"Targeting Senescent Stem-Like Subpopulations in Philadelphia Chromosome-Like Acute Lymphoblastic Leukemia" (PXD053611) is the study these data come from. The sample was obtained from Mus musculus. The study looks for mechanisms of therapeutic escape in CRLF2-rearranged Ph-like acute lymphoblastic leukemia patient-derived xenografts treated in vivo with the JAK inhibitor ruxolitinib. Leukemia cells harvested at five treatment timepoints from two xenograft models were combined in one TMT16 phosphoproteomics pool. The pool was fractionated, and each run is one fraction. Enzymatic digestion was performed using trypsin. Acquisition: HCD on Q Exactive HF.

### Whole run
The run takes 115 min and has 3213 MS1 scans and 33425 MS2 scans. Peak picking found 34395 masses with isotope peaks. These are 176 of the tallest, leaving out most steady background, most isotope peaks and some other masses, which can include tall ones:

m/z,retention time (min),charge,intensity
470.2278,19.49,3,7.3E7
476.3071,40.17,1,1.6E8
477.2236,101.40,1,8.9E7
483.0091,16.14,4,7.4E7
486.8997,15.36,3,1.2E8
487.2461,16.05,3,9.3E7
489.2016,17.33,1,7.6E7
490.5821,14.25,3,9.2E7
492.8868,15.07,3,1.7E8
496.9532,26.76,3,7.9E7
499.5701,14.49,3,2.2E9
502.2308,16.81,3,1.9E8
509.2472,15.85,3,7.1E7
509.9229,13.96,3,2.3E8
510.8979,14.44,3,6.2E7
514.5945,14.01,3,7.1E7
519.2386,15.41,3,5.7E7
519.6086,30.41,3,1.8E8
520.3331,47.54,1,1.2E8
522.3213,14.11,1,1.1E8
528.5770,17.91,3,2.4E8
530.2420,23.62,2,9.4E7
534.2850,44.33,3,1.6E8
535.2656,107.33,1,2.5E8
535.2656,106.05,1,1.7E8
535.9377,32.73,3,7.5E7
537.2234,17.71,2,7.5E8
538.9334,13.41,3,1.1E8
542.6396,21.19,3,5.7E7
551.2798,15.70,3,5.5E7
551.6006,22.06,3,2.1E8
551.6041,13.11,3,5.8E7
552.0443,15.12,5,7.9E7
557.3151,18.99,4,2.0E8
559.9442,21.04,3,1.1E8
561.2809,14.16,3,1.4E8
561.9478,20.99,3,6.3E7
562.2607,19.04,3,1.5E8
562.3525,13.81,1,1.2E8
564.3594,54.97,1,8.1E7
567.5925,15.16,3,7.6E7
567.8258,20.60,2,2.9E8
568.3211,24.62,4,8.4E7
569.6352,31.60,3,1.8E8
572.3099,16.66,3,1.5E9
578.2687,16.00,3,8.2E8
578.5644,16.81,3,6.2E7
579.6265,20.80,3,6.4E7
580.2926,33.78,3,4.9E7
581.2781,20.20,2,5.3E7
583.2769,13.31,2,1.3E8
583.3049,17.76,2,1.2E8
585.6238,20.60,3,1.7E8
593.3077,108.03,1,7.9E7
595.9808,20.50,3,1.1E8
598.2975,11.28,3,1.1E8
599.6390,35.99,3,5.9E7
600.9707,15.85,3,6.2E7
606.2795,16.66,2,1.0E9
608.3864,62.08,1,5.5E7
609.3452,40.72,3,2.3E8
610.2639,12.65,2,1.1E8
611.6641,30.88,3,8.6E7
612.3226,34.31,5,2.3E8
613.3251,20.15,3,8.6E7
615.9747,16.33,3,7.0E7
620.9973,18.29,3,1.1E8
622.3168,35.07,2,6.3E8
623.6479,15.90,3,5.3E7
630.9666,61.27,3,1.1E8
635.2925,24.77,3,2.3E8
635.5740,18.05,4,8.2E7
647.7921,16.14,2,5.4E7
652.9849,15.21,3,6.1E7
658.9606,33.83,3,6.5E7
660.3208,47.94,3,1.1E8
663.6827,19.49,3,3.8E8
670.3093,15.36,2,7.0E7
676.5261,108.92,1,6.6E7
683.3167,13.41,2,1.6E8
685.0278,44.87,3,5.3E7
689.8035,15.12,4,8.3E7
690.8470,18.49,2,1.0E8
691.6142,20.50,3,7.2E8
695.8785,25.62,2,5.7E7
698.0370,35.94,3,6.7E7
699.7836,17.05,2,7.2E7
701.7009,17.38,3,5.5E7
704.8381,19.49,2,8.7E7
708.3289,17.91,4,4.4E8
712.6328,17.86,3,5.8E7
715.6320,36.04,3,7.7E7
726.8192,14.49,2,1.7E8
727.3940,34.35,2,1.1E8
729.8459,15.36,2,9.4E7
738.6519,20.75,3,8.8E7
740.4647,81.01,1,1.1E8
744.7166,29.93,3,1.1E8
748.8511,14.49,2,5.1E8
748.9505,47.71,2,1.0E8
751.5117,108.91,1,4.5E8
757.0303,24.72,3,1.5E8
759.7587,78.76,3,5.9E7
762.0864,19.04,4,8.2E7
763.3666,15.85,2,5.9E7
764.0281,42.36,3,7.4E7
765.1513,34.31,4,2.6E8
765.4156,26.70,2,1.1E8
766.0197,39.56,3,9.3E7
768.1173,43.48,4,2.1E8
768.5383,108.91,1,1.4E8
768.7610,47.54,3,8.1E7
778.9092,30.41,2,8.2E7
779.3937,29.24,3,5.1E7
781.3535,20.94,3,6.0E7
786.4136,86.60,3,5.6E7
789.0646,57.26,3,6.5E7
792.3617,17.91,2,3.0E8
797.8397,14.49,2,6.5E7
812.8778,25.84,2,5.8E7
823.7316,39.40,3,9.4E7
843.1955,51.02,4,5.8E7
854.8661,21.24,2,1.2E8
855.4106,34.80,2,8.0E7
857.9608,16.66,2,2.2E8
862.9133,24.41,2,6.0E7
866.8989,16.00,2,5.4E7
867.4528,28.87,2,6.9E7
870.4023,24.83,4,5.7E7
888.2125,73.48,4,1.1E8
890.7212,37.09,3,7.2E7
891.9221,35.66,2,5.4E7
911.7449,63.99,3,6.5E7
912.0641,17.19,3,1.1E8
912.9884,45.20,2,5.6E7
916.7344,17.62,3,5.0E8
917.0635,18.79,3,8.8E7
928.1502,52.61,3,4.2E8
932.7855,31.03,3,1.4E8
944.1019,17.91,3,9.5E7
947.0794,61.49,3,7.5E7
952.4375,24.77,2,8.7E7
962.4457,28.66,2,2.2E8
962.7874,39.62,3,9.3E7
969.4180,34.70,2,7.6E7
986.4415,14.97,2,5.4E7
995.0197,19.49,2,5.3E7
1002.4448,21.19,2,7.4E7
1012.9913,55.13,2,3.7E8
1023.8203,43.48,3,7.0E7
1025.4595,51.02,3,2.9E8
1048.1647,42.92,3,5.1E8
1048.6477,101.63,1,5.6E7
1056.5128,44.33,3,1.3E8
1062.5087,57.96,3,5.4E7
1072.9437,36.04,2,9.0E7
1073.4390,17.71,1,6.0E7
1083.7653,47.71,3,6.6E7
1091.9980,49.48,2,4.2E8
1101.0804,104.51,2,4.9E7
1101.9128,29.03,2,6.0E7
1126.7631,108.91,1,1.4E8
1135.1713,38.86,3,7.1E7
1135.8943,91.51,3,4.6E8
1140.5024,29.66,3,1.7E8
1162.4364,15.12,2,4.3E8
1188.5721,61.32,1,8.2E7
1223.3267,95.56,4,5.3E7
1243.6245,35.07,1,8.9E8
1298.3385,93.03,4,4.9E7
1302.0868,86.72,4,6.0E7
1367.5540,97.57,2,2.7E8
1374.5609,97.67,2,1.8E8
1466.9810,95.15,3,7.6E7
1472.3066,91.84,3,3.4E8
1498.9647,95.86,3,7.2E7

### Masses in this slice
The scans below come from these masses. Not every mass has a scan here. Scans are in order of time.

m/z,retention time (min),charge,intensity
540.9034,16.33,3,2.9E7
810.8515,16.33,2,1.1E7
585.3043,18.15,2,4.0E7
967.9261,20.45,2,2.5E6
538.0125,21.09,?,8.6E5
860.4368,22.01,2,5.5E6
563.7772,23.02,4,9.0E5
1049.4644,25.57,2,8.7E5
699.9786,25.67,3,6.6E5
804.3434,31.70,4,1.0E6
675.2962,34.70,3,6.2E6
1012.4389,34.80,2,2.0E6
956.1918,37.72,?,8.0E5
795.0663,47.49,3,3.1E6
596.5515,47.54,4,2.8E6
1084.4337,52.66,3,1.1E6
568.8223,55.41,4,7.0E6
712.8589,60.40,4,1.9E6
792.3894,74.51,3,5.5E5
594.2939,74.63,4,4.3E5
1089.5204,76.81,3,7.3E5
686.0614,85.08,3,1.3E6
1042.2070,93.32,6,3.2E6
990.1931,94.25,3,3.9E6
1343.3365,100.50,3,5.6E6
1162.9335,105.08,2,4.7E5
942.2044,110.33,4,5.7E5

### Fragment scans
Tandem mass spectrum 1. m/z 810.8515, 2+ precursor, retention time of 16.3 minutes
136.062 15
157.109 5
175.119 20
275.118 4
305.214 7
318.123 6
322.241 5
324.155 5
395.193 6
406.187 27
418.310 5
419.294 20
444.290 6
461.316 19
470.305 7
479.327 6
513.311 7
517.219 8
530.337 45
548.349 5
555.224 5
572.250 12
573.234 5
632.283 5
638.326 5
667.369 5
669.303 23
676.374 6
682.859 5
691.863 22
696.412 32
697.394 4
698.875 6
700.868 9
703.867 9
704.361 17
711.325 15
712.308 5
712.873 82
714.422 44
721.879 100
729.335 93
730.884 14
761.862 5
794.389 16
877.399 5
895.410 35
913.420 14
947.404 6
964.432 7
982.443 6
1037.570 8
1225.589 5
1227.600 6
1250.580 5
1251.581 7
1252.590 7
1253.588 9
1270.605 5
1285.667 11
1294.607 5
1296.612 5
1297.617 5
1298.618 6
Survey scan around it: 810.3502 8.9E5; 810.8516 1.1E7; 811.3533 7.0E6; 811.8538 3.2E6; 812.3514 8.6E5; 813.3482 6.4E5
Likeliest peptide: [TMTpro]-RS[Phospho]PS[Phospho]PPEAC[Carbamidomethyl]R [confident]
Ions assigned:
157.109 → y(1)-H2O
175.119 → y(1)
305.214 → cleaved tag
318.123 → y(2)-NH3
324.155 → int(PPE)
395.193 → int(PPEA)
406.187 → y(3)
461.316 → b(1)
517.219 → y(4)-H2O
530.337 → b(2)-H3PO4
555.224 → int(PPEAC[Carbamidomethyl])
632.283 → y(5)
711.325 → y(6)-H2O
712.308 → y(6)-NH3
729.335 → y(6)
761.862 → parent-H3PO4²⁺
794.389 → b(4)-H3PO4
895.410 → y(8)-H3PO4

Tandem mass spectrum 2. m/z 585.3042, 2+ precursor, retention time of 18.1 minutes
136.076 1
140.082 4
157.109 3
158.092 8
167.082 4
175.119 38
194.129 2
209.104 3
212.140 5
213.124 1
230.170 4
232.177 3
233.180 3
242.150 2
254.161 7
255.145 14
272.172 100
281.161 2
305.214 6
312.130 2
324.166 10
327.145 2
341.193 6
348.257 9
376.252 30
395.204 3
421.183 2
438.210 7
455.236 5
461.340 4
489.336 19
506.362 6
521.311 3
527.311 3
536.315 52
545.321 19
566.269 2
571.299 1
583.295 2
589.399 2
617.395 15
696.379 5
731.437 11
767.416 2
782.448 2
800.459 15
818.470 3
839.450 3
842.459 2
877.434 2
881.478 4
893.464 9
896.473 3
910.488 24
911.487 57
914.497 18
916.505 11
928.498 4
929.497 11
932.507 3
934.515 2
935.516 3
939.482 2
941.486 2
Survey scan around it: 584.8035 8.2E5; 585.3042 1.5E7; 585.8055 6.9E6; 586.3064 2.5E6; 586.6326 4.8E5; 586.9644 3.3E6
Likeliest peptide: [TMTpro]-ALQNS[Phospho]PR [confident]
Ions assigned:
157.109 → y(1)-H2O
158.092 → y(1)-NH3
175.119 → y(1)
242.150 → int(LQ)
254.161 → y(2)-H2O
255.145 → y(2)-NH3
272.172 → y(2)
305.214 → cleaved tag
341.193 → y(3)-H3PO4
348.257 → a(1)
376.252 → b(1)
455.236 → y(4)-H3PO4
461.340 → a(2)
489.336 → b(2)
536.315 → parent-H3PO4²⁺
583.295 → y(5)-H3PO4
589.399 → a(3)
617.395 → b(3)
696.379 → y(6)-H3PO4
731.437 → b(4)
800.459 → b(5)-H3PO4

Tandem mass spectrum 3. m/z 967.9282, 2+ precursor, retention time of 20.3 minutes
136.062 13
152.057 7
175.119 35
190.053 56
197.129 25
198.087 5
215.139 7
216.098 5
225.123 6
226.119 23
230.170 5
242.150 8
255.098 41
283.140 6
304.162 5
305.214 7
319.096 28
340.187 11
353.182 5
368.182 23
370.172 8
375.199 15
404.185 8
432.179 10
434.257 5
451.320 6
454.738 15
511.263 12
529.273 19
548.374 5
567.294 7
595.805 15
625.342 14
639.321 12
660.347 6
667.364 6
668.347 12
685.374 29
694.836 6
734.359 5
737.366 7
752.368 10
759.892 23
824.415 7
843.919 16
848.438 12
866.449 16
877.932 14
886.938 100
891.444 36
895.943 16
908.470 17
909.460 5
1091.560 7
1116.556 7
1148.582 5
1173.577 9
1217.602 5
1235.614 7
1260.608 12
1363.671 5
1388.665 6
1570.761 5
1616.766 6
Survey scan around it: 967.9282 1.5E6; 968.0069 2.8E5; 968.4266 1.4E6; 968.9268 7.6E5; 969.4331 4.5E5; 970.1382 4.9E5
Likeliest peptide: [Acetyl]-M[Oxidation]EIQSGPQPGS[Phospho]PGRAER [confident]
Ions assigned:
175.119 → y(1)
190.053 → b(1)
255.098 → b(2)-CH4SO
283.140 → int(GPQ)
304.162 → y(2)
319.096 → b(2)
368.182 → b(3)-CH4SO
370.172 → int(QSGP)
375.199 → y(3)
404.185 → a(3)
432.179 → b(3)
454.738 → y(9)-H3PO4²⁺
511.263 → int(PGRAE)
567.294 → y(11)-H3PO4²⁺
595.805 → y(12)-H3PO4²⁺
639.321 → y(13)-H3PO4²⁺
667.364 → y(6)-H2O
668.347 → y(6)-NH3
685.374 → y(6)
759.892 → y(15)-H3PO4²⁺
824.415 → y(16)-H3PO4²⁺
908.470 → y(9)-H3PO4
1616.766 → y(15)

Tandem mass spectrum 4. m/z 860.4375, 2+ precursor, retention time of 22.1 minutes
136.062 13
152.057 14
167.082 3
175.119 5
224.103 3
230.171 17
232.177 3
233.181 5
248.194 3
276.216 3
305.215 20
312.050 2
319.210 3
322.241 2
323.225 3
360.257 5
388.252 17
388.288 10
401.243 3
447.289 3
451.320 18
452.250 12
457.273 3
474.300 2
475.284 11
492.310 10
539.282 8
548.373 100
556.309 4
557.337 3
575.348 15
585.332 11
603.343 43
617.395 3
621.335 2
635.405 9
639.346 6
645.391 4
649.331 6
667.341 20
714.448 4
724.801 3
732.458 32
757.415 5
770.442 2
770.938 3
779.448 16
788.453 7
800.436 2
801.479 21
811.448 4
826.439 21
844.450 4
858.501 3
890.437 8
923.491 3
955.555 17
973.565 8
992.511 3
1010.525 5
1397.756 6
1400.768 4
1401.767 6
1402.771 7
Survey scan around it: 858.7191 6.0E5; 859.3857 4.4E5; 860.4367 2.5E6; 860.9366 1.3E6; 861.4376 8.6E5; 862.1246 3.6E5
Likeliest peptide: [TMTpro]-M[Oxidation]SQPGS[Phospho]PSPK[TMTpro] [confident]
Ions assigned:
305.215 → cleaved tag
401.243 → y(5)-H3PO4²⁺
451.320 → y(1)
452.250 → b(1)
475.284 → b(2)-CH4SO
539.282 → b(2)
548.373 → y(2)
603.343 → b(3)-CH4SO
617.395 → y(3)-H2O
635.405 → y(3)
639.346 → a(3)
649.331 → b(3)-H2O
667.341 → b(3)
714.448 → y(4)-H2O
732.458 → y(4)
757.415 → b(5)-CH4SO
801.479 → y(5)-H3PO4
811.448 → parent-H3PO4²⁺
858.501 → y(6)-H3PO4
890.437 → b(6)-H3PO4
955.555 → y(7)-H3PO4

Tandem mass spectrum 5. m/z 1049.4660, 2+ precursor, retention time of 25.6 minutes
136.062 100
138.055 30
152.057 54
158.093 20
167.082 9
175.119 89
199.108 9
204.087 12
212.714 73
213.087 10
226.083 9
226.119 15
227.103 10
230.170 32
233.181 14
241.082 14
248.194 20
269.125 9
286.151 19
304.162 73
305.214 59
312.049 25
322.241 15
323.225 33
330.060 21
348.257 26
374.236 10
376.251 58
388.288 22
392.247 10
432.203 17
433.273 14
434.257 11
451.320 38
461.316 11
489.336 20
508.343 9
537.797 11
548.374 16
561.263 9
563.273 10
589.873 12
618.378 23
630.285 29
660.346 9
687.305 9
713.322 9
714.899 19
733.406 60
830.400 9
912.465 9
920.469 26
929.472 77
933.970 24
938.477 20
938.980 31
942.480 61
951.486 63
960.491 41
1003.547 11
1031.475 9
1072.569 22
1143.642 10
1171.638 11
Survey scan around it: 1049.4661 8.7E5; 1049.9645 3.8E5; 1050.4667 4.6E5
Likeliest peptide: [TMTpro]-ALEDRNS[Phospho]VTS[Phospho]QEER [fairly confident]
Ions assigned:
158.093 → y(1)-NH3
175.119 → y(1)
286.151 → y(2)-H2O
304.162 → y(2)
305.214 → cleaved tag
348.257 → a(1)
376.251 → b(1)
489.336 → b(2)
561.263 → y(4)
618.378 → b(3)
630.285 → y(5)-H3PO4
733.406 → b(4)
830.400 → y(7)-H3PO4
1003.547 → b(6)
1072.569 → b(7)-H3PO4
1171.638 → b(8)-H3PO4

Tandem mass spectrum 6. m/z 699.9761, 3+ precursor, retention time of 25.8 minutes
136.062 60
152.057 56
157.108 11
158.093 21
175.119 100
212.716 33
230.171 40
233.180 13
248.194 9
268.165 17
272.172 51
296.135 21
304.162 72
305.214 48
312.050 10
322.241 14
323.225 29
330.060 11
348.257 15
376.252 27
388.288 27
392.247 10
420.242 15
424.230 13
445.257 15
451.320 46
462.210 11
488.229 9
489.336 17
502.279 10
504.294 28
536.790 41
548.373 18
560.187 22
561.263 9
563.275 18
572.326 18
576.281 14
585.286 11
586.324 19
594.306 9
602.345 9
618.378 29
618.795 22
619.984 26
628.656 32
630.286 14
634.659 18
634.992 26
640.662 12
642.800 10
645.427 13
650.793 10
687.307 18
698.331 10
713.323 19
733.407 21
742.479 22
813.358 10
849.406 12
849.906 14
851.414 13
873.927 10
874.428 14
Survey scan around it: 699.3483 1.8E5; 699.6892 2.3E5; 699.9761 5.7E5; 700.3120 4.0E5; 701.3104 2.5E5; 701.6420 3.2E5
The same neutral mass as scan 5, in a different charge state and at about the same time. Shared peaks include scan 5's b(1), b(2), b(3), b(4), y(1), y(2) and y(4).
Likeliest peptide: [TMTpro]-ALEDRNS[Phospho]VTS[Phospho]QEER [fairly confident]
Ions assigned:
157.108 → y(1)-H2O
158.093 → y(1)-NH3
175.119 → y(1)
304.162 → y(2)
305.214 → cleaved tag
348.257 → a(1)
376.252 → b(1)
445.257 → b(5)²⁺
489.336 → b(2)
502.279 → b(6)²⁺
536.790 → b(7)-H3PO4²⁺
561.263 → y(4)
586.324 → b(8)-H3PO4²⁺
618.378 → b(3)
630.286 → y(5)-H3PO4
733.407 → b(4)

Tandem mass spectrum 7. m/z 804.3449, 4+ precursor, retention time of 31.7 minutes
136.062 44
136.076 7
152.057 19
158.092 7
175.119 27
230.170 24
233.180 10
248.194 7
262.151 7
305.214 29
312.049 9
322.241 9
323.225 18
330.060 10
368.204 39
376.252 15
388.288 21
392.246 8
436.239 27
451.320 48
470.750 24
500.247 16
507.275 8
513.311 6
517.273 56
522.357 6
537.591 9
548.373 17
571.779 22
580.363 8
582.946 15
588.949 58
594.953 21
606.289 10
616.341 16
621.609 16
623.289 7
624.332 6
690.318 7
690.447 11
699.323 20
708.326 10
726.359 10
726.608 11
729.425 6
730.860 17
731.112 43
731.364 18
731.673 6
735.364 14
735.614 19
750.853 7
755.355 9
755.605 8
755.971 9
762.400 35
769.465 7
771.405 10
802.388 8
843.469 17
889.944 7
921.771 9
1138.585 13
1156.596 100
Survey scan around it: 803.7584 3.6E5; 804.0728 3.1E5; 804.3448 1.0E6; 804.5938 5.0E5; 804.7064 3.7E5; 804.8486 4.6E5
Likeliest peptide: [TMTpro]-AHSRDS[Phospho]SDS[Phospho]ADGRAT[Phospho]PSENLVPSSAR [tentative] / [TMTpro]-AHSRDS[Phospho]SDSADGRAT[Phospho]PS[Phospho]ENLVPSSAR [doubtful] / [TMTpro]-AHSRDSS[Phospho]DS[Phospho]ADGRAT[Phospho]PSENLVPSSAR [doubtful] / [TMTpro]-AHSRDS[Phospho]S[Phospho]DSADGRAT[Phospho]PSENLVPSSAR [doubtful]
Ions assigned for the first candidate:
158.092 → y(1)-NH3
175.119 → y(1)
305.214 → cleaved tag
376.252 → b(1)
436.239 → b(5)²⁺
470.750 → b(6)-H3PO4²⁺
500.247 → y(5)-NH3
513.311 → b(2)
517.273 → y(5)
571.779 → b(8)-H3PO4²⁺
616.341 → y(6)
729.425 → y(7)
762.400 → y(15)-H3PO4²⁺
802.388 → y(15)-H2O²⁺
843.469 → y(8)
1138.585 → y(11)-H2O
1156.596 → y(11)

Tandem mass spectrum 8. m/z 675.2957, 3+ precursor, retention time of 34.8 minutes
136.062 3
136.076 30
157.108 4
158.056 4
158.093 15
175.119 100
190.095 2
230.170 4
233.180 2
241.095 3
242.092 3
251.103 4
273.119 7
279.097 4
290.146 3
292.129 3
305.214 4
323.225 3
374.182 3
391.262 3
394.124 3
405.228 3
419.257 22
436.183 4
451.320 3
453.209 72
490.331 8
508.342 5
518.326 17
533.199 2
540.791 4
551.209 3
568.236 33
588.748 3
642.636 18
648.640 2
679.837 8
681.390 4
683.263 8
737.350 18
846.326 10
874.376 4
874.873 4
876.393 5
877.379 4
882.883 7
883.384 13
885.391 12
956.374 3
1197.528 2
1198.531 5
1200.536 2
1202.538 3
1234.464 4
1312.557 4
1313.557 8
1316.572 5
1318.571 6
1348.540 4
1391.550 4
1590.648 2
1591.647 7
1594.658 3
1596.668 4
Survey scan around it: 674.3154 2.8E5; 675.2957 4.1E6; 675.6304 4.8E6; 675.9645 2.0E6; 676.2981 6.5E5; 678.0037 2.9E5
Likeliest peptide: [TMTpro]-NVYS[Phospho]SSRYDDYDR [fairly confident] / [TMTpro]-NVYSS[Phospho]SRYDDYDR [doubtful]
Ions assigned for the first candidate:
136.076 → Imm-Y
157.108 → y(1)-H2O
158.093 → y(1)-NH3
175.119 → y(1)
251.103 → int(YD-CO)
273.119 → y(2)-NH3
279.097 → int(YD)
290.146 → y(2)
305.214 → cleaved tag
391.262 → a(1)
394.124 → int(YDD)
419.257 → b(1)
436.183 → y(3)-NH3
453.209 → y(3)
490.331 → a(2)
518.326 → b(2)
540.791 → b(7)-H3PO4²⁺
551.209 → y(4)-NH3
568.236 → y(4)
588.748 → y(9)²⁺
642.636 → parent-H3PO4³⁺
679.837 → b(9)-H3PO4²⁺
681.390 → b(3)
683.263 → y(5)
737.350 → b(10)-H3PO4²⁺
846.326 → y(6)
876.393 → b(12)-H3PO4²⁺

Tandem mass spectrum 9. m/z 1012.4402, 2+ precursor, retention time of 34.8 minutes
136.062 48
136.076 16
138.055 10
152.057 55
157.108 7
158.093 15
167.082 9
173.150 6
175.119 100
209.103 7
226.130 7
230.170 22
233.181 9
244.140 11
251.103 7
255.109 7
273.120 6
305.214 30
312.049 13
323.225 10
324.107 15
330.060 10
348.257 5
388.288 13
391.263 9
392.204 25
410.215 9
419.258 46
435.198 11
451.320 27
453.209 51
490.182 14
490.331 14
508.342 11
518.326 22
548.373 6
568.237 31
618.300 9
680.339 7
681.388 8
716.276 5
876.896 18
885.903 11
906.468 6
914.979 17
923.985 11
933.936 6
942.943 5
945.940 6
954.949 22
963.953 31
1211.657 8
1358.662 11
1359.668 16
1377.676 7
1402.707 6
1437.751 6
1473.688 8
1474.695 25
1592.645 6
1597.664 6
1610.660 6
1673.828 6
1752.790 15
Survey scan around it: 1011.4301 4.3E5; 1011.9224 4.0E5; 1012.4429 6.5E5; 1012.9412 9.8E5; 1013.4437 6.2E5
Likeliest peptide: [TMTpro]-NVYS[Phospho]SSRYDDYDR [tentative] / [TMTpro]-NVYSS[Phospho]SRYDDYDR [doubtful] / [TMTpro]-NVYSSS[Phospho]RYDDYDR [doubtful]
Ions assigned for the first candidate:
136.076 → Imm-Y
157.108 → y(1)-H2O
158.093 → y(1)-NH3
175.119 → y(1)
273.120 → y(2)-NH3
305.214 → cleaved tag
391.263 → a(1)
419.258 → b(1)
435.198 → y(3)-H2O
453.209 → y(3)
490.331 → a(2)
518.326 → b(2)
568.237 → y(4)
681.388 → b(3)
1358.662 → b(9)-H3PO4
1359.668 → b(9)-H3PO4 iso1
1473.688 → b(10)-H3PO4

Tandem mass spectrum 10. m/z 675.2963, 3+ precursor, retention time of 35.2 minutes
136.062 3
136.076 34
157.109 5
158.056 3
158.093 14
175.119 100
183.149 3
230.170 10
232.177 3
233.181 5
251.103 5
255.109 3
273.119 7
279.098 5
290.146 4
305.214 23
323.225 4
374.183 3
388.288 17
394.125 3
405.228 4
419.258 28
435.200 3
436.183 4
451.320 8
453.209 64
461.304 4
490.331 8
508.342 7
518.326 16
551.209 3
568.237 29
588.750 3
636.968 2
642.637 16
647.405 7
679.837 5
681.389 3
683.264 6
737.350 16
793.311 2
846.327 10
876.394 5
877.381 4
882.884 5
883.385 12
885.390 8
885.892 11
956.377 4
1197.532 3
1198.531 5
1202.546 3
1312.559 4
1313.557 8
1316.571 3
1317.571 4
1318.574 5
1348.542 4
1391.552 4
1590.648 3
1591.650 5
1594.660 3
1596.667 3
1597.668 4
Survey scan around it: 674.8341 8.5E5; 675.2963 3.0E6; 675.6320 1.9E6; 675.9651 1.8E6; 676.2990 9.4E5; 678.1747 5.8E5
Same precursor as scan 8 and at about the same time. Shared peaks include that scan's b(3), y(1), y(2), y(3), y(4), y(5), y(6) and y(9)²⁺.
Likeliest peptide: [TMTpro]-NVYS[Phospho]SSRYDDYDR [fairly confident] / [TMTpro]-NVYSS[Phospho]SRYDDYDR [doubtful]
Ions assigned for the first candidate:
136.076 → Imm-Y
157.109 → y(1)-H2O
158.093 → y(1)-NH3
175.119 → y(1)
251.103 → int(YD-CO)
273.119 → y(2)-NH3
279.098 → int(YD)
290.146 → y(2)
305.214 → cleaved tag
394.125 → int(YDD)
419.258 → b(1)
435.200 → y(3)-H2O
436.183 → y(3)-NH3
453.209 → y(3)
490.331 → a(2)
518.326 → b(2)
551.209 → y(4)-NH3
568.237 → y(4)
588.750 → y(9)²⁺
642.637 → parent-H3PO4³⁺
679.837 → b(9)-H3PO4²⁺
681.389 → b(3)
683.264 → y(5)
737.350 → b(10)-H3PO4²⁺
846.327 → y(6)
876.394 → b(12)-H3PO4²⁺

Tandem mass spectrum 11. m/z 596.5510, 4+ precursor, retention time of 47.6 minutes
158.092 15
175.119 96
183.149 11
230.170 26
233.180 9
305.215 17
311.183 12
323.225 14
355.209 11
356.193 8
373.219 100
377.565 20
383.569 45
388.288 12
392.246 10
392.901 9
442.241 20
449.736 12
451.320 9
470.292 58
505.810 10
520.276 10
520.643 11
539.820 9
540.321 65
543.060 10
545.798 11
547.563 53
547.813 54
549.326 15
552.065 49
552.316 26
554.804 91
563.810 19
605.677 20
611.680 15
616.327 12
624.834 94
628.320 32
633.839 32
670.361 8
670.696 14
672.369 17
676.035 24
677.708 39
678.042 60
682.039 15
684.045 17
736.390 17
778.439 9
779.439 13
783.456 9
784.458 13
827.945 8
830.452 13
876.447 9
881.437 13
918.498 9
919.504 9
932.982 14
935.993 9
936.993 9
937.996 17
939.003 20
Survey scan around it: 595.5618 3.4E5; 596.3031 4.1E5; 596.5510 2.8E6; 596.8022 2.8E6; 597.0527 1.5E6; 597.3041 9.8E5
Likeliest peptide: [TMTpro]-SK[TMTpro]DAS[Phospho]PINRWS[Phospho]PTR [confident]
Ions assigned:
158.092 → y(1)-NH3
175.119 → y(1)
305.215 → cleaved tag
355.209 → y(3)-H2O
356.193 → y(3)-NH3
373.219 → y(3)
392.246 → b(1)
442.241 → y(4)-H3PO4
449.736 → y(7)-H3PO4²⁺
470.292 → b(3)²⁺
505.810 → b(4)²⁺
540.321 → b(5)-H3PO4²⁺
554.804 → y(9)-H3PO4²⁺
628.320 → y(5)-H3PO4

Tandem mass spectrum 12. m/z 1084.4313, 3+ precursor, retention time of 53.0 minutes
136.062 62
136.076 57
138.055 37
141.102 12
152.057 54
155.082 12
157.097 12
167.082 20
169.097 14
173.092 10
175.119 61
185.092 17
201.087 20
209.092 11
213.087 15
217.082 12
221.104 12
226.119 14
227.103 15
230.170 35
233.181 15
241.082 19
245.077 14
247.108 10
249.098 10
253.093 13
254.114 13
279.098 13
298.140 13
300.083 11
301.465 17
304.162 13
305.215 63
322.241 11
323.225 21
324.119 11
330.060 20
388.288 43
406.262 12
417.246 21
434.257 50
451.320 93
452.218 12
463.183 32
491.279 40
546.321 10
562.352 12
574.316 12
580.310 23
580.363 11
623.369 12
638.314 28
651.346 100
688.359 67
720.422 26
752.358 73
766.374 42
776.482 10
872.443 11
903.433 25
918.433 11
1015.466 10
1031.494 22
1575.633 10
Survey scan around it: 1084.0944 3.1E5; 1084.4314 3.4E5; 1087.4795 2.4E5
Likeliest peptide: [TMTpro]-EGINPGY[Phospho]DDY[Phospho]ADSDEDQHDAYLER [tentative] / [TMTpro]-EGINPGY[Phospho]DDYADS[Phospho]DEDQHDAYLER [doubtful] / [TMTpro]-EGINPGYDDY[Phospho]ADS[Phospho]DEDQHDAYLER [doubtful]
Ions assigned for the first candidate:
136.076 → Imm-Y
175.119 → y(1)
304.162 → y(2)
305.215 → cleaved tag
406.262 → a(1)
417.246 → y(3)
434.257 → b(1)
452.218 → y(7)²⁺
491.279 → b(2)
580.310 → y(4)
651.346 → y(5)
766.374 → y(6)
903.433 → y(7)
1031.494 → y(8)
1575.633 → y(13)-NH3

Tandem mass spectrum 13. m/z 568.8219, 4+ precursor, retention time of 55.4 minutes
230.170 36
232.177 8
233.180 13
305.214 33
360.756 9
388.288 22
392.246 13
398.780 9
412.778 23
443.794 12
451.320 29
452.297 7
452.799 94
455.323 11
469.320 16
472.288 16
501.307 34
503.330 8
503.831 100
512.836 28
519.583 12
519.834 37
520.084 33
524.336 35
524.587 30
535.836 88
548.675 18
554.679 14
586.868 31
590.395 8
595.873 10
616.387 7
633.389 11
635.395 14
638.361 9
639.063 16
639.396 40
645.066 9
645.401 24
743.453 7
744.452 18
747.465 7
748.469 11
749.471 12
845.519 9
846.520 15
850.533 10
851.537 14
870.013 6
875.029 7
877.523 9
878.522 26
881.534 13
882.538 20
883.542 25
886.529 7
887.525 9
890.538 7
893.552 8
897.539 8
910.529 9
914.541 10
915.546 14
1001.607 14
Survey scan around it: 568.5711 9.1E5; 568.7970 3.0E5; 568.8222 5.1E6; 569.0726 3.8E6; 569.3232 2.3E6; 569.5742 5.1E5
Likeliest peptide: [TMTpro]-SK[TMTpro]LS[Phospho]PS[Phospho]PSLRK[TMTpro] [leaning] / [TMTpro]-SK[TMTpro]LS[Phospho]PSPS[Phospho]LRK[TMTpro] [doubtful]
Ions assigned for the first candidate:
305.214 → cleaved tag
360.756 → y(3)²⁺
392.246 → b(1)
412.778 → b(2)²⁺
443.794 → y(5)-H2O²⁺
451.320 → y(1)
452.799 → y(5)²⁺
469.320 → b(3)²⁺
503.831 → b(4)-H3PO4²⁺
535.836 → y(7)-H3PO4²⁺
590.395 → y(2)-NH3

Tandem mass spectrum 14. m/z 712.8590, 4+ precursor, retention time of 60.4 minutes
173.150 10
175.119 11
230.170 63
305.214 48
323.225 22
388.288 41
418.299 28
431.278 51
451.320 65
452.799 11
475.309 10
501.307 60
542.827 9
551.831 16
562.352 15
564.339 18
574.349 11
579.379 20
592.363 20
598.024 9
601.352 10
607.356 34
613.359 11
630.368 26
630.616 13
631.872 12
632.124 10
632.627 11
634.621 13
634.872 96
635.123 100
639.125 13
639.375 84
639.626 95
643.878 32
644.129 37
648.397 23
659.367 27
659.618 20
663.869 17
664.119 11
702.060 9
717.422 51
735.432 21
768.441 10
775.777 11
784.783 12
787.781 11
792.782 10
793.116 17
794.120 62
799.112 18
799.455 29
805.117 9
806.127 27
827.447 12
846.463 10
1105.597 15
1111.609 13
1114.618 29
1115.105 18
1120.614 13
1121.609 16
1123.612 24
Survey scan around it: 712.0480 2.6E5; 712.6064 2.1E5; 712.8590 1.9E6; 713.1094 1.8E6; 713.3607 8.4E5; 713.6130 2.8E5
Likeliest peptide: [TMTpro]-LSSLRAS[Phospho]TSK[TMTpro]S[Phospho]ESS[Phospho]QK[TMTpro] [tentative] / [TMTpro]-LSSLRAS[Phospho]TS[Phospho]K[TMTpro]SESS[Phospho]QK[TMTpro] [doubtful] / [TMTpro]-LSSLRAS[Phospho]TSK[TMTpro]S[Phospho]ES[Phospho]SQK[TMTpro] [doubtful]
Ions assigned for the first candidate:
305.214 → cleaved tag
418.299 → b(1)
431.278 → b(5)²⁺
451.320 → y(1)
501.307 → b(7)-H3PO4²⁺
551.831 → b(8)-H3PO4²⁺
562.352 → y(2)-NH3
574.349 → b(3)-H2O
579.379 → y(2)
592.363 → b(3)
648.397 → y(3)-H3PO4
735.432 → y(4)-H3PO4

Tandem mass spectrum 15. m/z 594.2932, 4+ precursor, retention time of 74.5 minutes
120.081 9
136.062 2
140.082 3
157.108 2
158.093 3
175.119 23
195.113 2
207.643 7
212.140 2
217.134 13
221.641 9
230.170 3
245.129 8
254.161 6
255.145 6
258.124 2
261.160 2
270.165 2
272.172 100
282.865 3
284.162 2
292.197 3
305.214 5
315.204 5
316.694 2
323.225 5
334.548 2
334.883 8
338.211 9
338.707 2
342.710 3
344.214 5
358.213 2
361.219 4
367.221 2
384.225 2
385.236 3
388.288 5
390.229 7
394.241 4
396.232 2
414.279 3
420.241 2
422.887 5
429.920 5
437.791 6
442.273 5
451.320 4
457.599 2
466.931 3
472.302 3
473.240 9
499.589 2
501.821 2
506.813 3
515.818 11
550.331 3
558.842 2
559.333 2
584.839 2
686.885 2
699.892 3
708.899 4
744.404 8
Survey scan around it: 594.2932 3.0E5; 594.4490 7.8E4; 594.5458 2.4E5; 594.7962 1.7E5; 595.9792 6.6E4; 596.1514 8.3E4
Likeliest peptide: [TMTpro]-HK[TMTpro]S[Phospho]SSSFT[Phospho]PFIDPR [leaning] / [TMTpro]-HK[TMTpro]SS[Phospho]SSFT[Phospho]PFIDPR [doubtful] / [TMTpro]-HK[TMTpro]S[Phospho]SSS[Phospho]FTPFIDPR [doubtful]
Ions assigned for the first candidate:
120.081 → Imm-F
157.108 → y(1)-H2O
158.093 → y(1)-NH3
175.119 → y(1)
217.134 → int(PF-CO)
221.641 → b(1)²⁺
245.129 → int(PF)
254.161 → y(2)-H2O
255.145 → y(2)-NH3
261.160 → int(FI)
272.172 → y(2)
292.197 → b(2)³⁺
305.214 → cleaved tag
358.213 → int(PFI)
414.279 → a(1)
437.791 → b(2)²⁺
442.273 → b(1)
472.302 → b(3)-H3PO4²⁺
473.240 → int(PFID)
515.818 → b(4)-H3PO4²⁺
559.333 → b(5)-H3PO4²⁺
744.404 → y(6)

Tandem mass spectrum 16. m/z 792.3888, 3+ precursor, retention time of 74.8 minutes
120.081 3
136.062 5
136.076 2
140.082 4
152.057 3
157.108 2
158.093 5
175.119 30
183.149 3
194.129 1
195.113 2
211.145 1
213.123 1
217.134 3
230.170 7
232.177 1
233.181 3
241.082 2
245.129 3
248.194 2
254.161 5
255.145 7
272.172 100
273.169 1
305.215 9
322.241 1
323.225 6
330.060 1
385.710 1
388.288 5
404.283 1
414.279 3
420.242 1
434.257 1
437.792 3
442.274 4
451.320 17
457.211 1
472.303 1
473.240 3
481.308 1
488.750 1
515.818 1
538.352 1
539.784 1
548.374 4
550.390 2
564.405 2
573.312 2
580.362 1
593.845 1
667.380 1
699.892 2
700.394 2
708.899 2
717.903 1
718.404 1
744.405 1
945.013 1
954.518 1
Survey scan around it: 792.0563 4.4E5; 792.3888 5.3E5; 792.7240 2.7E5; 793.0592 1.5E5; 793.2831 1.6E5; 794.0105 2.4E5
Likeliest peptide: [TMTpro]-HK[TMTpro]SS[Phospho]SSFT[Phospho]PFIDPR picked at isotope +1 [doubtful] / [TMTpro]-HK[TMTpro]S[Phospho]SSSFT[Phospho]PFIDPR picked at isotope +1 [doubtful] / [TMTpro]-HK[TMTpro]SS[Phospho]SS[Phospho]FTPFIDPR picked at isotope +1 [doubtful]
Ions assigned for the first candidate:
120.081 → Imm-F
157.108 → y(1)-H2O
158.093 → y(1)-NH3
175.119 → y(1)
217.134 → int(PF-CO)
245.129 → int(PF)
254.161 → y(2)-H2O
255.145 → y(2)-NH3
272.172 → y(2)
305.215 → cleaved tag
414.279 → a(1)
437.792 → b(2)²⁺
442.274 → b(1)
472.303 → b(3)-H2O²⁺
473.240 → int(PFID)
481.308 → b(3)²⁺
515.818 → b(4)-H3PO4²⁺
744.405 → y(6)

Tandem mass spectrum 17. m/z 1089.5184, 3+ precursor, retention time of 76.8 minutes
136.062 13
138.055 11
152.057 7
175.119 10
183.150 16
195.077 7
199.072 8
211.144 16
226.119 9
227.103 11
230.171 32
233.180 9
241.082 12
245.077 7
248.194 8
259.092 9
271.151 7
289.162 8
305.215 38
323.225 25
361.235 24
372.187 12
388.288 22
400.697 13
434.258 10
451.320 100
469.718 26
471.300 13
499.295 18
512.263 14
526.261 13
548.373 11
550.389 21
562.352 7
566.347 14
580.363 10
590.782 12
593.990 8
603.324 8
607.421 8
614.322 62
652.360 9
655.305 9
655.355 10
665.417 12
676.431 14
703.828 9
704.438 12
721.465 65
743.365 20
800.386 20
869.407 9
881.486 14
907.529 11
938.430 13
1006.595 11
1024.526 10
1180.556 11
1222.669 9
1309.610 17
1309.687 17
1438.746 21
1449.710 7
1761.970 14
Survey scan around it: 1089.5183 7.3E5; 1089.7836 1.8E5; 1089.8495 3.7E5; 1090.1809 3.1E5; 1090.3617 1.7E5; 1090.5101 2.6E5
Likeliest peptide: [TMTpro]-GHDEGS[Phospho]S[Phospho]LEEPLIESSEVADNRK[TMTpro] [fairly confident]
Ions assigned:
183.150 → int(PL-CO)
211.144 → int(PL)
227.103 → int(EP)
241.082 → int(EE-H2O)
245.077 → int(DE)
259.092 → int(EE)
271.151 → int(NR)
305.215 → cleaved tag
361.235 → y(3)²⁺
372.187 → b(4)²⁺
400.697 → b(5)²⁺
451.320 → y(1)
471.300 → a(2)
499.295 → b(2)
603.324 → y(8)-NH3²⁺
607.421 → y(2)
614.322 → b(3)
655.355 → y(9)²⁺
704.438 → y(3)-NH3
721.465 → y(3)
743.365 → b(4)
800.386 → b(5)
869.407 → b(6)-H3PO4
881.486 → y(13)²⁺
907.529 → y(5)
1006.595 → y(6)
1222.669 → y(8)
1438.746 → y(10)
1761.970 → y(13)

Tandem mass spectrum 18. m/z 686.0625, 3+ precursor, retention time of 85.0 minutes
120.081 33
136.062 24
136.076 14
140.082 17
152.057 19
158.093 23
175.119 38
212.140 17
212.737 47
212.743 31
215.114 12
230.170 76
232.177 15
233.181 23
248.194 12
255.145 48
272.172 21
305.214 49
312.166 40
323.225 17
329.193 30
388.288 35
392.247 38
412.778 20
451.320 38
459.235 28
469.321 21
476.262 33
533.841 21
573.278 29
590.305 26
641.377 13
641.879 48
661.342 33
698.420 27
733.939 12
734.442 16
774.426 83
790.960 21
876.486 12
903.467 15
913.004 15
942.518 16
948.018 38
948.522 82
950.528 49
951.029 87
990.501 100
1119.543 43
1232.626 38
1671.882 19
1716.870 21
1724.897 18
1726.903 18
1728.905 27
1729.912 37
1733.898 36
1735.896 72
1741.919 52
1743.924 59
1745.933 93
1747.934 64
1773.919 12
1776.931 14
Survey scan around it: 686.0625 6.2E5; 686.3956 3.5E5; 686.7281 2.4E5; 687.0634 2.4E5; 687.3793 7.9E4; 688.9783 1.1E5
Likeliest peptide: [TMTpro]-SK[TMTpro]LESELANFGPR [confident]
Ions assigned:
120.081 → Imm-F
158.093 → y(1)-NH3
175.119 → y(1)
255.145 → y(2)-NH3
272.172 → y(2)
305.214 → cleaved tag
312.166 → y(3)-NH3
329.193 → y(3)
392.247 → b(1)
412.778 → b(2)²⁺
459.235 → y(4)-NH3
469.321 → b(3)²⁺
476.262 → y(4)
533.841 → b(4)²⁺
573.278 → y(5)-NH3
590.305 → y(5)
641.879 → b(6)²⁺
661.342 → y(6)
698.420 → b(7)²⁺
733.939 → b(8)²⁺
734.442 → b(8)²⁺ iso1
774.426 → y(7)
790.960 → b(9)²⁺
903.467 → y(8)
990.501 → y(9)
1119.543 → y(10)
1232.626 → y(11)

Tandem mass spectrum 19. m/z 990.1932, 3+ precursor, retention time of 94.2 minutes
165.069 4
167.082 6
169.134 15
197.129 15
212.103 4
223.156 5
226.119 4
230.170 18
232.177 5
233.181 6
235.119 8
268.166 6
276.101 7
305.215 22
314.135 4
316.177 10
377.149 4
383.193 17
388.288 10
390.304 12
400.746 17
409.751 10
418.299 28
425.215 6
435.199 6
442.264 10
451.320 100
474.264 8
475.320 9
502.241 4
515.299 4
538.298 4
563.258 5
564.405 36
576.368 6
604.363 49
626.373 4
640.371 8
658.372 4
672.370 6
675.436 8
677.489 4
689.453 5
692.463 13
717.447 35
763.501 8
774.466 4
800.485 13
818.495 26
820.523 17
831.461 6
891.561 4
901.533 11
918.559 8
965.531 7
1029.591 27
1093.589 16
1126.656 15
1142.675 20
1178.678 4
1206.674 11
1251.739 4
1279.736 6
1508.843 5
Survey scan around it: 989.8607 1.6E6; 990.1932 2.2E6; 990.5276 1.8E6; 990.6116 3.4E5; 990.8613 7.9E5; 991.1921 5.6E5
Likeliest peptide: [TMTpro]-LGELTMQLHPVSDSS[Phospho]PAGAQIK[TMTpro] picked at isotope +1 [tentative] / [TMTpro]-LGELTMQLHPVSDS[Phospho]SPAGAQIK[TMTpro] picked at isotope +1 [doubtful] / [TMTpro]-LGELTMQLHPVS[Phospho]DSSPAGAQIK[TMTpro] picked at isotope +1 [doubtful]
Ions assigned for the first candidate:
169.134 → int(PV-CO)
197.129 → int(PV)
226.119 → int(PAG)
235.119 → int(HP)
305.215 → cleaved tag
390.304 → a(1)
418.299 → b(1)
425.215 → int(PAGAQ)
451.320 → y(1)
475.320 → b(2)
538.298 → int(PAGAQI)
564.405 → y(2)
576.368 → a(3)
604.363 → b(3)
675.436 → y(3)-NH3
689.453 → a(4)
692.463 → y(3)
717.447 → b(4)
763.501 → y(4)
800.485 → b(5)-H2O
818.495 → b(5)
820.523 → y(5)
891.561 → y(6)

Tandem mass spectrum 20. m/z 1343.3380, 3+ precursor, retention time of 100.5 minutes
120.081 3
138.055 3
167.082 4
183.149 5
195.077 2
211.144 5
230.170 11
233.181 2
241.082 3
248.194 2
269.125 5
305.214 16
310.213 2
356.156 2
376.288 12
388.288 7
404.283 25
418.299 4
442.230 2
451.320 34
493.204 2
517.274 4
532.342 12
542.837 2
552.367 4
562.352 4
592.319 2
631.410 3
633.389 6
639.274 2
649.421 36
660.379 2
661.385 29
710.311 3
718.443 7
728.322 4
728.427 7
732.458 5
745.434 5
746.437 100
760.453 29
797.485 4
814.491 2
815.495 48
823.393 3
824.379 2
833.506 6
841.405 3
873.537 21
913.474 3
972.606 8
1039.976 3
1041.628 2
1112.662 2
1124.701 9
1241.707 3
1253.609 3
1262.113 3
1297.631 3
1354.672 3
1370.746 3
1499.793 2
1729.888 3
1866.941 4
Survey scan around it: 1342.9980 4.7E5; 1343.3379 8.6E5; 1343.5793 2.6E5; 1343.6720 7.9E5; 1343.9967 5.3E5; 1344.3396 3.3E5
Likeliest peptide: [TMTpro]-VQEVLVS[Phospho]AEEETEHPGNSATEALPLVPS[Phospho]PTK[TMTpro] picked at isotope +1 [confident]
Ions assigned:
183.149 → int(LP-CO)
211.144 → int(LP)
269.125 → int(PGN)
305.214 → cleaved tag
310.213 → int(PLV)
356.156 → int(PGNS)
376.288 → a(1)
404.283 → b(1)
451.320 → y(1)
532.342 → b(2)
552.367 → y(2)
631.410 → y(3)-H2O
633.389 → a(3)
649.421 → y(3)
661.385 → b(3)
718.443 → y(4)-H3PO4
732.458 → a(4)
760.453 → b(4)
815.495 → y(5)-H3PO4
873.537 → b(5)
913.474 → y(5)
972.606 → b(6)
1041.628 → b(7)-H3PO4
1112.662 → b(8)-H3PO4
1124.701 → y(8)-H3PO4
1241.707 → b(9)-H3PO4
1262.113 → b(21)-H3PO4²⁺
1297.631 → b(22)-H3PO4²⁺
1370.746 → b(10)-H3PO4
1499.793 → b(11)-H3PO4
1729.888 → b(13)-H3PO4
1866.941 → b(14)-H3PO4

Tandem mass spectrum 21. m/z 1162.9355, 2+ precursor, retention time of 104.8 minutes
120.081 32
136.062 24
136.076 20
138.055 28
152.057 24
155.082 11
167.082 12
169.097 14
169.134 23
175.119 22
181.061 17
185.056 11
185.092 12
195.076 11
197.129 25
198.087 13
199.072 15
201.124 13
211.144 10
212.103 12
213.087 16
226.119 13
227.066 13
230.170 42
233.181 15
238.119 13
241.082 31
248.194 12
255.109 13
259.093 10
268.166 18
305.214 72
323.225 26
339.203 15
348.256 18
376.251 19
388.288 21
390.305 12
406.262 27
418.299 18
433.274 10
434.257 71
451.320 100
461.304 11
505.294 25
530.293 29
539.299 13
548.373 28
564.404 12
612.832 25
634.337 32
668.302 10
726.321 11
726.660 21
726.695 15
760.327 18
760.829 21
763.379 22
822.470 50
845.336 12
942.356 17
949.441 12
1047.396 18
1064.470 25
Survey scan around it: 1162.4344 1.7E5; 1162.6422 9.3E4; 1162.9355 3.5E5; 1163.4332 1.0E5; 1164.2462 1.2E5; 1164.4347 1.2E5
Likeliest peptide: unidentified

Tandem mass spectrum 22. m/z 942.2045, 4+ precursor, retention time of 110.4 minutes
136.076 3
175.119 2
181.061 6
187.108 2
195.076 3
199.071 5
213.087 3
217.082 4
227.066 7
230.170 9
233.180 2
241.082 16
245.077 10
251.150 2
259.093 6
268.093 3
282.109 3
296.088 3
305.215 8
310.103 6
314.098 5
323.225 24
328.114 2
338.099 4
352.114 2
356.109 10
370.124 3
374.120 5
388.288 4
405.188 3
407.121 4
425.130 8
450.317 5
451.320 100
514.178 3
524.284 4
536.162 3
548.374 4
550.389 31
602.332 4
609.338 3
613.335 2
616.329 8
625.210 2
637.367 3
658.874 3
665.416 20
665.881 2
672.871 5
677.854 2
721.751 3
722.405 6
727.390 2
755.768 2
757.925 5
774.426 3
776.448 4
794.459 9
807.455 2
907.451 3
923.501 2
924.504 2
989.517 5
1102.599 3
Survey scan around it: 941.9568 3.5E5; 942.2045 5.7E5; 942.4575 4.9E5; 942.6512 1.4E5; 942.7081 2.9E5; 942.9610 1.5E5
Likeliest peptide: [TMTpro]-GNHVIRDEEVSSADISSS[Phospho]S[Phospho]EVISQHLVSYR picked at isotope +1 [doubtful] / [TMTpro]-GNHVIRDEEVSSADISS[Phospho]SS[Phospho]EVISQHLVSYR picked at isotope +1 [doubtful] / [TMTpro]-GNHVIRDEEVSSADISS[Phospho]S[Phospho]SEVISQHLVSYR picked at isotope +1 [doubtful] / [TMTpro]-GNHVIRDEEVSSADIS[Phospho]SSS[Phospho]EVISQHLVSYR picked at isotope +1 [doubtful]
Ions assigned for the first candidate:
136.076 → Imm-Y
175.119 → y(1)
305.215 → cleaved tag
524.284 → y(4)
613.335 → b(3)
637.367 → y(5)
677.854 → b(9)²⁺
727.390 → b(10)²⁺
774.426 → y(6)
907.451 → b(14)²⁺
989.517 → y(8)
1102.599 → y(9)

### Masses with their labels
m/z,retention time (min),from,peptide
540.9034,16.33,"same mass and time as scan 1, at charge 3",[TMTpro]-RS[Phospho]PS[Phospho]PPEAC[Carbamidomethyl]R
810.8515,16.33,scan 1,[TMTpro]-RS[Phospho]PS[Phospho]PPEAC[Carbamidomethyl]R
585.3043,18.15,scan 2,[TMTpro]-ALQNS[Phospho]PR
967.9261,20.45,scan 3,[Acetyl]-M[Oxidation]EIQSGPQPGS[Phospho]PGRAER
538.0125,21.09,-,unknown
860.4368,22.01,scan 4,[TMTpro]-M[Oxidation]SQPGS[Phospho]PSPK[TMTpro]
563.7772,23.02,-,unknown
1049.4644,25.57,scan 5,[TMTpro]-ALEDRNS[Phospho]VTS[Phospho]QEER
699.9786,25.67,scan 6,[TMTpro]-ALEDRNS[Phospho]VTS[Phospho]QEER
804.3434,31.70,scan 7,[TMTpro]-AHSRDS[Phospho]SDS[Phospho]ADGRAT[Phospho]PSENLVPSSAR (only a guess)
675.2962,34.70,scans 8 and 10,[TMTpro]-NVYS[Phospho]SSRYDDYDR (site uncertain)
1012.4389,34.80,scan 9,[TMTpro]-NVYS[Phospho]SSRYDDYDR (site uncertain)
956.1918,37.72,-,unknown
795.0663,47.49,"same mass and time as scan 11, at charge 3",[TMTpro]-SK[TMTpro]DAS[Phospho]PINRWS[Phospho]PTR
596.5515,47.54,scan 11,[TMTpro]-SK[TMTpro]DAS[Phospho]PINRWS[Phospho]PTR
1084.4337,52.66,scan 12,[TMTpro]-EGINPGY[Phospho]DDY[Phospho]ADSDEDQHDAYLER (site uncertain)
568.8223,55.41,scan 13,[TMTpro]-SK[TMTpro]LS[Phospho]PS[Phospho]PSLRK[TMTpro] (site uncertain)
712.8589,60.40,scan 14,[TMTpro]-LSSLRAS[Phospho]TSK[TMTpro]S[Phospho]ESS[Phospho]QK[TMTpro] (only a guess)
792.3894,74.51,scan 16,[TMTpro]-HK[TMTpro]SS[Phospho]SSFT[Phospho]PFIDPR picked at isotope +1 (only a guess)
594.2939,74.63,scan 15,[TMTpro]-HK[TMTpro]S[Phospho]SSSFT[Phospho]PFIDPR (site uncertain)
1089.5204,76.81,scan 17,[TMTpro]-GHDEGS[Phospho]S[Phospho]LEEPLIESSEVADNRK[TMTpro]
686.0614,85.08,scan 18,[TMTpro]-SK[TMTpro]LESELANFGPR
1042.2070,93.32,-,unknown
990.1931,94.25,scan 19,[TMTpro]-LGELTMQLHPVSDSS[Phospho]PAGAQIK[TMTpro] picked at isotope +1 (site uncertain)
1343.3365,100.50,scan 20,[TMTpro]-VQEVLVS[Phospho]AEEETEHPGNSATEALPLVPS[Phospho]PTK[TMTpro] picked at isotope +1
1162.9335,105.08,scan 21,unknown
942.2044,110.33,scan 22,[TMTpro]-GNHVIRDEEVSSADISSS[Phospho]S[Phospho]EVISQHLVSYR picked at isotope +1 (only a guess)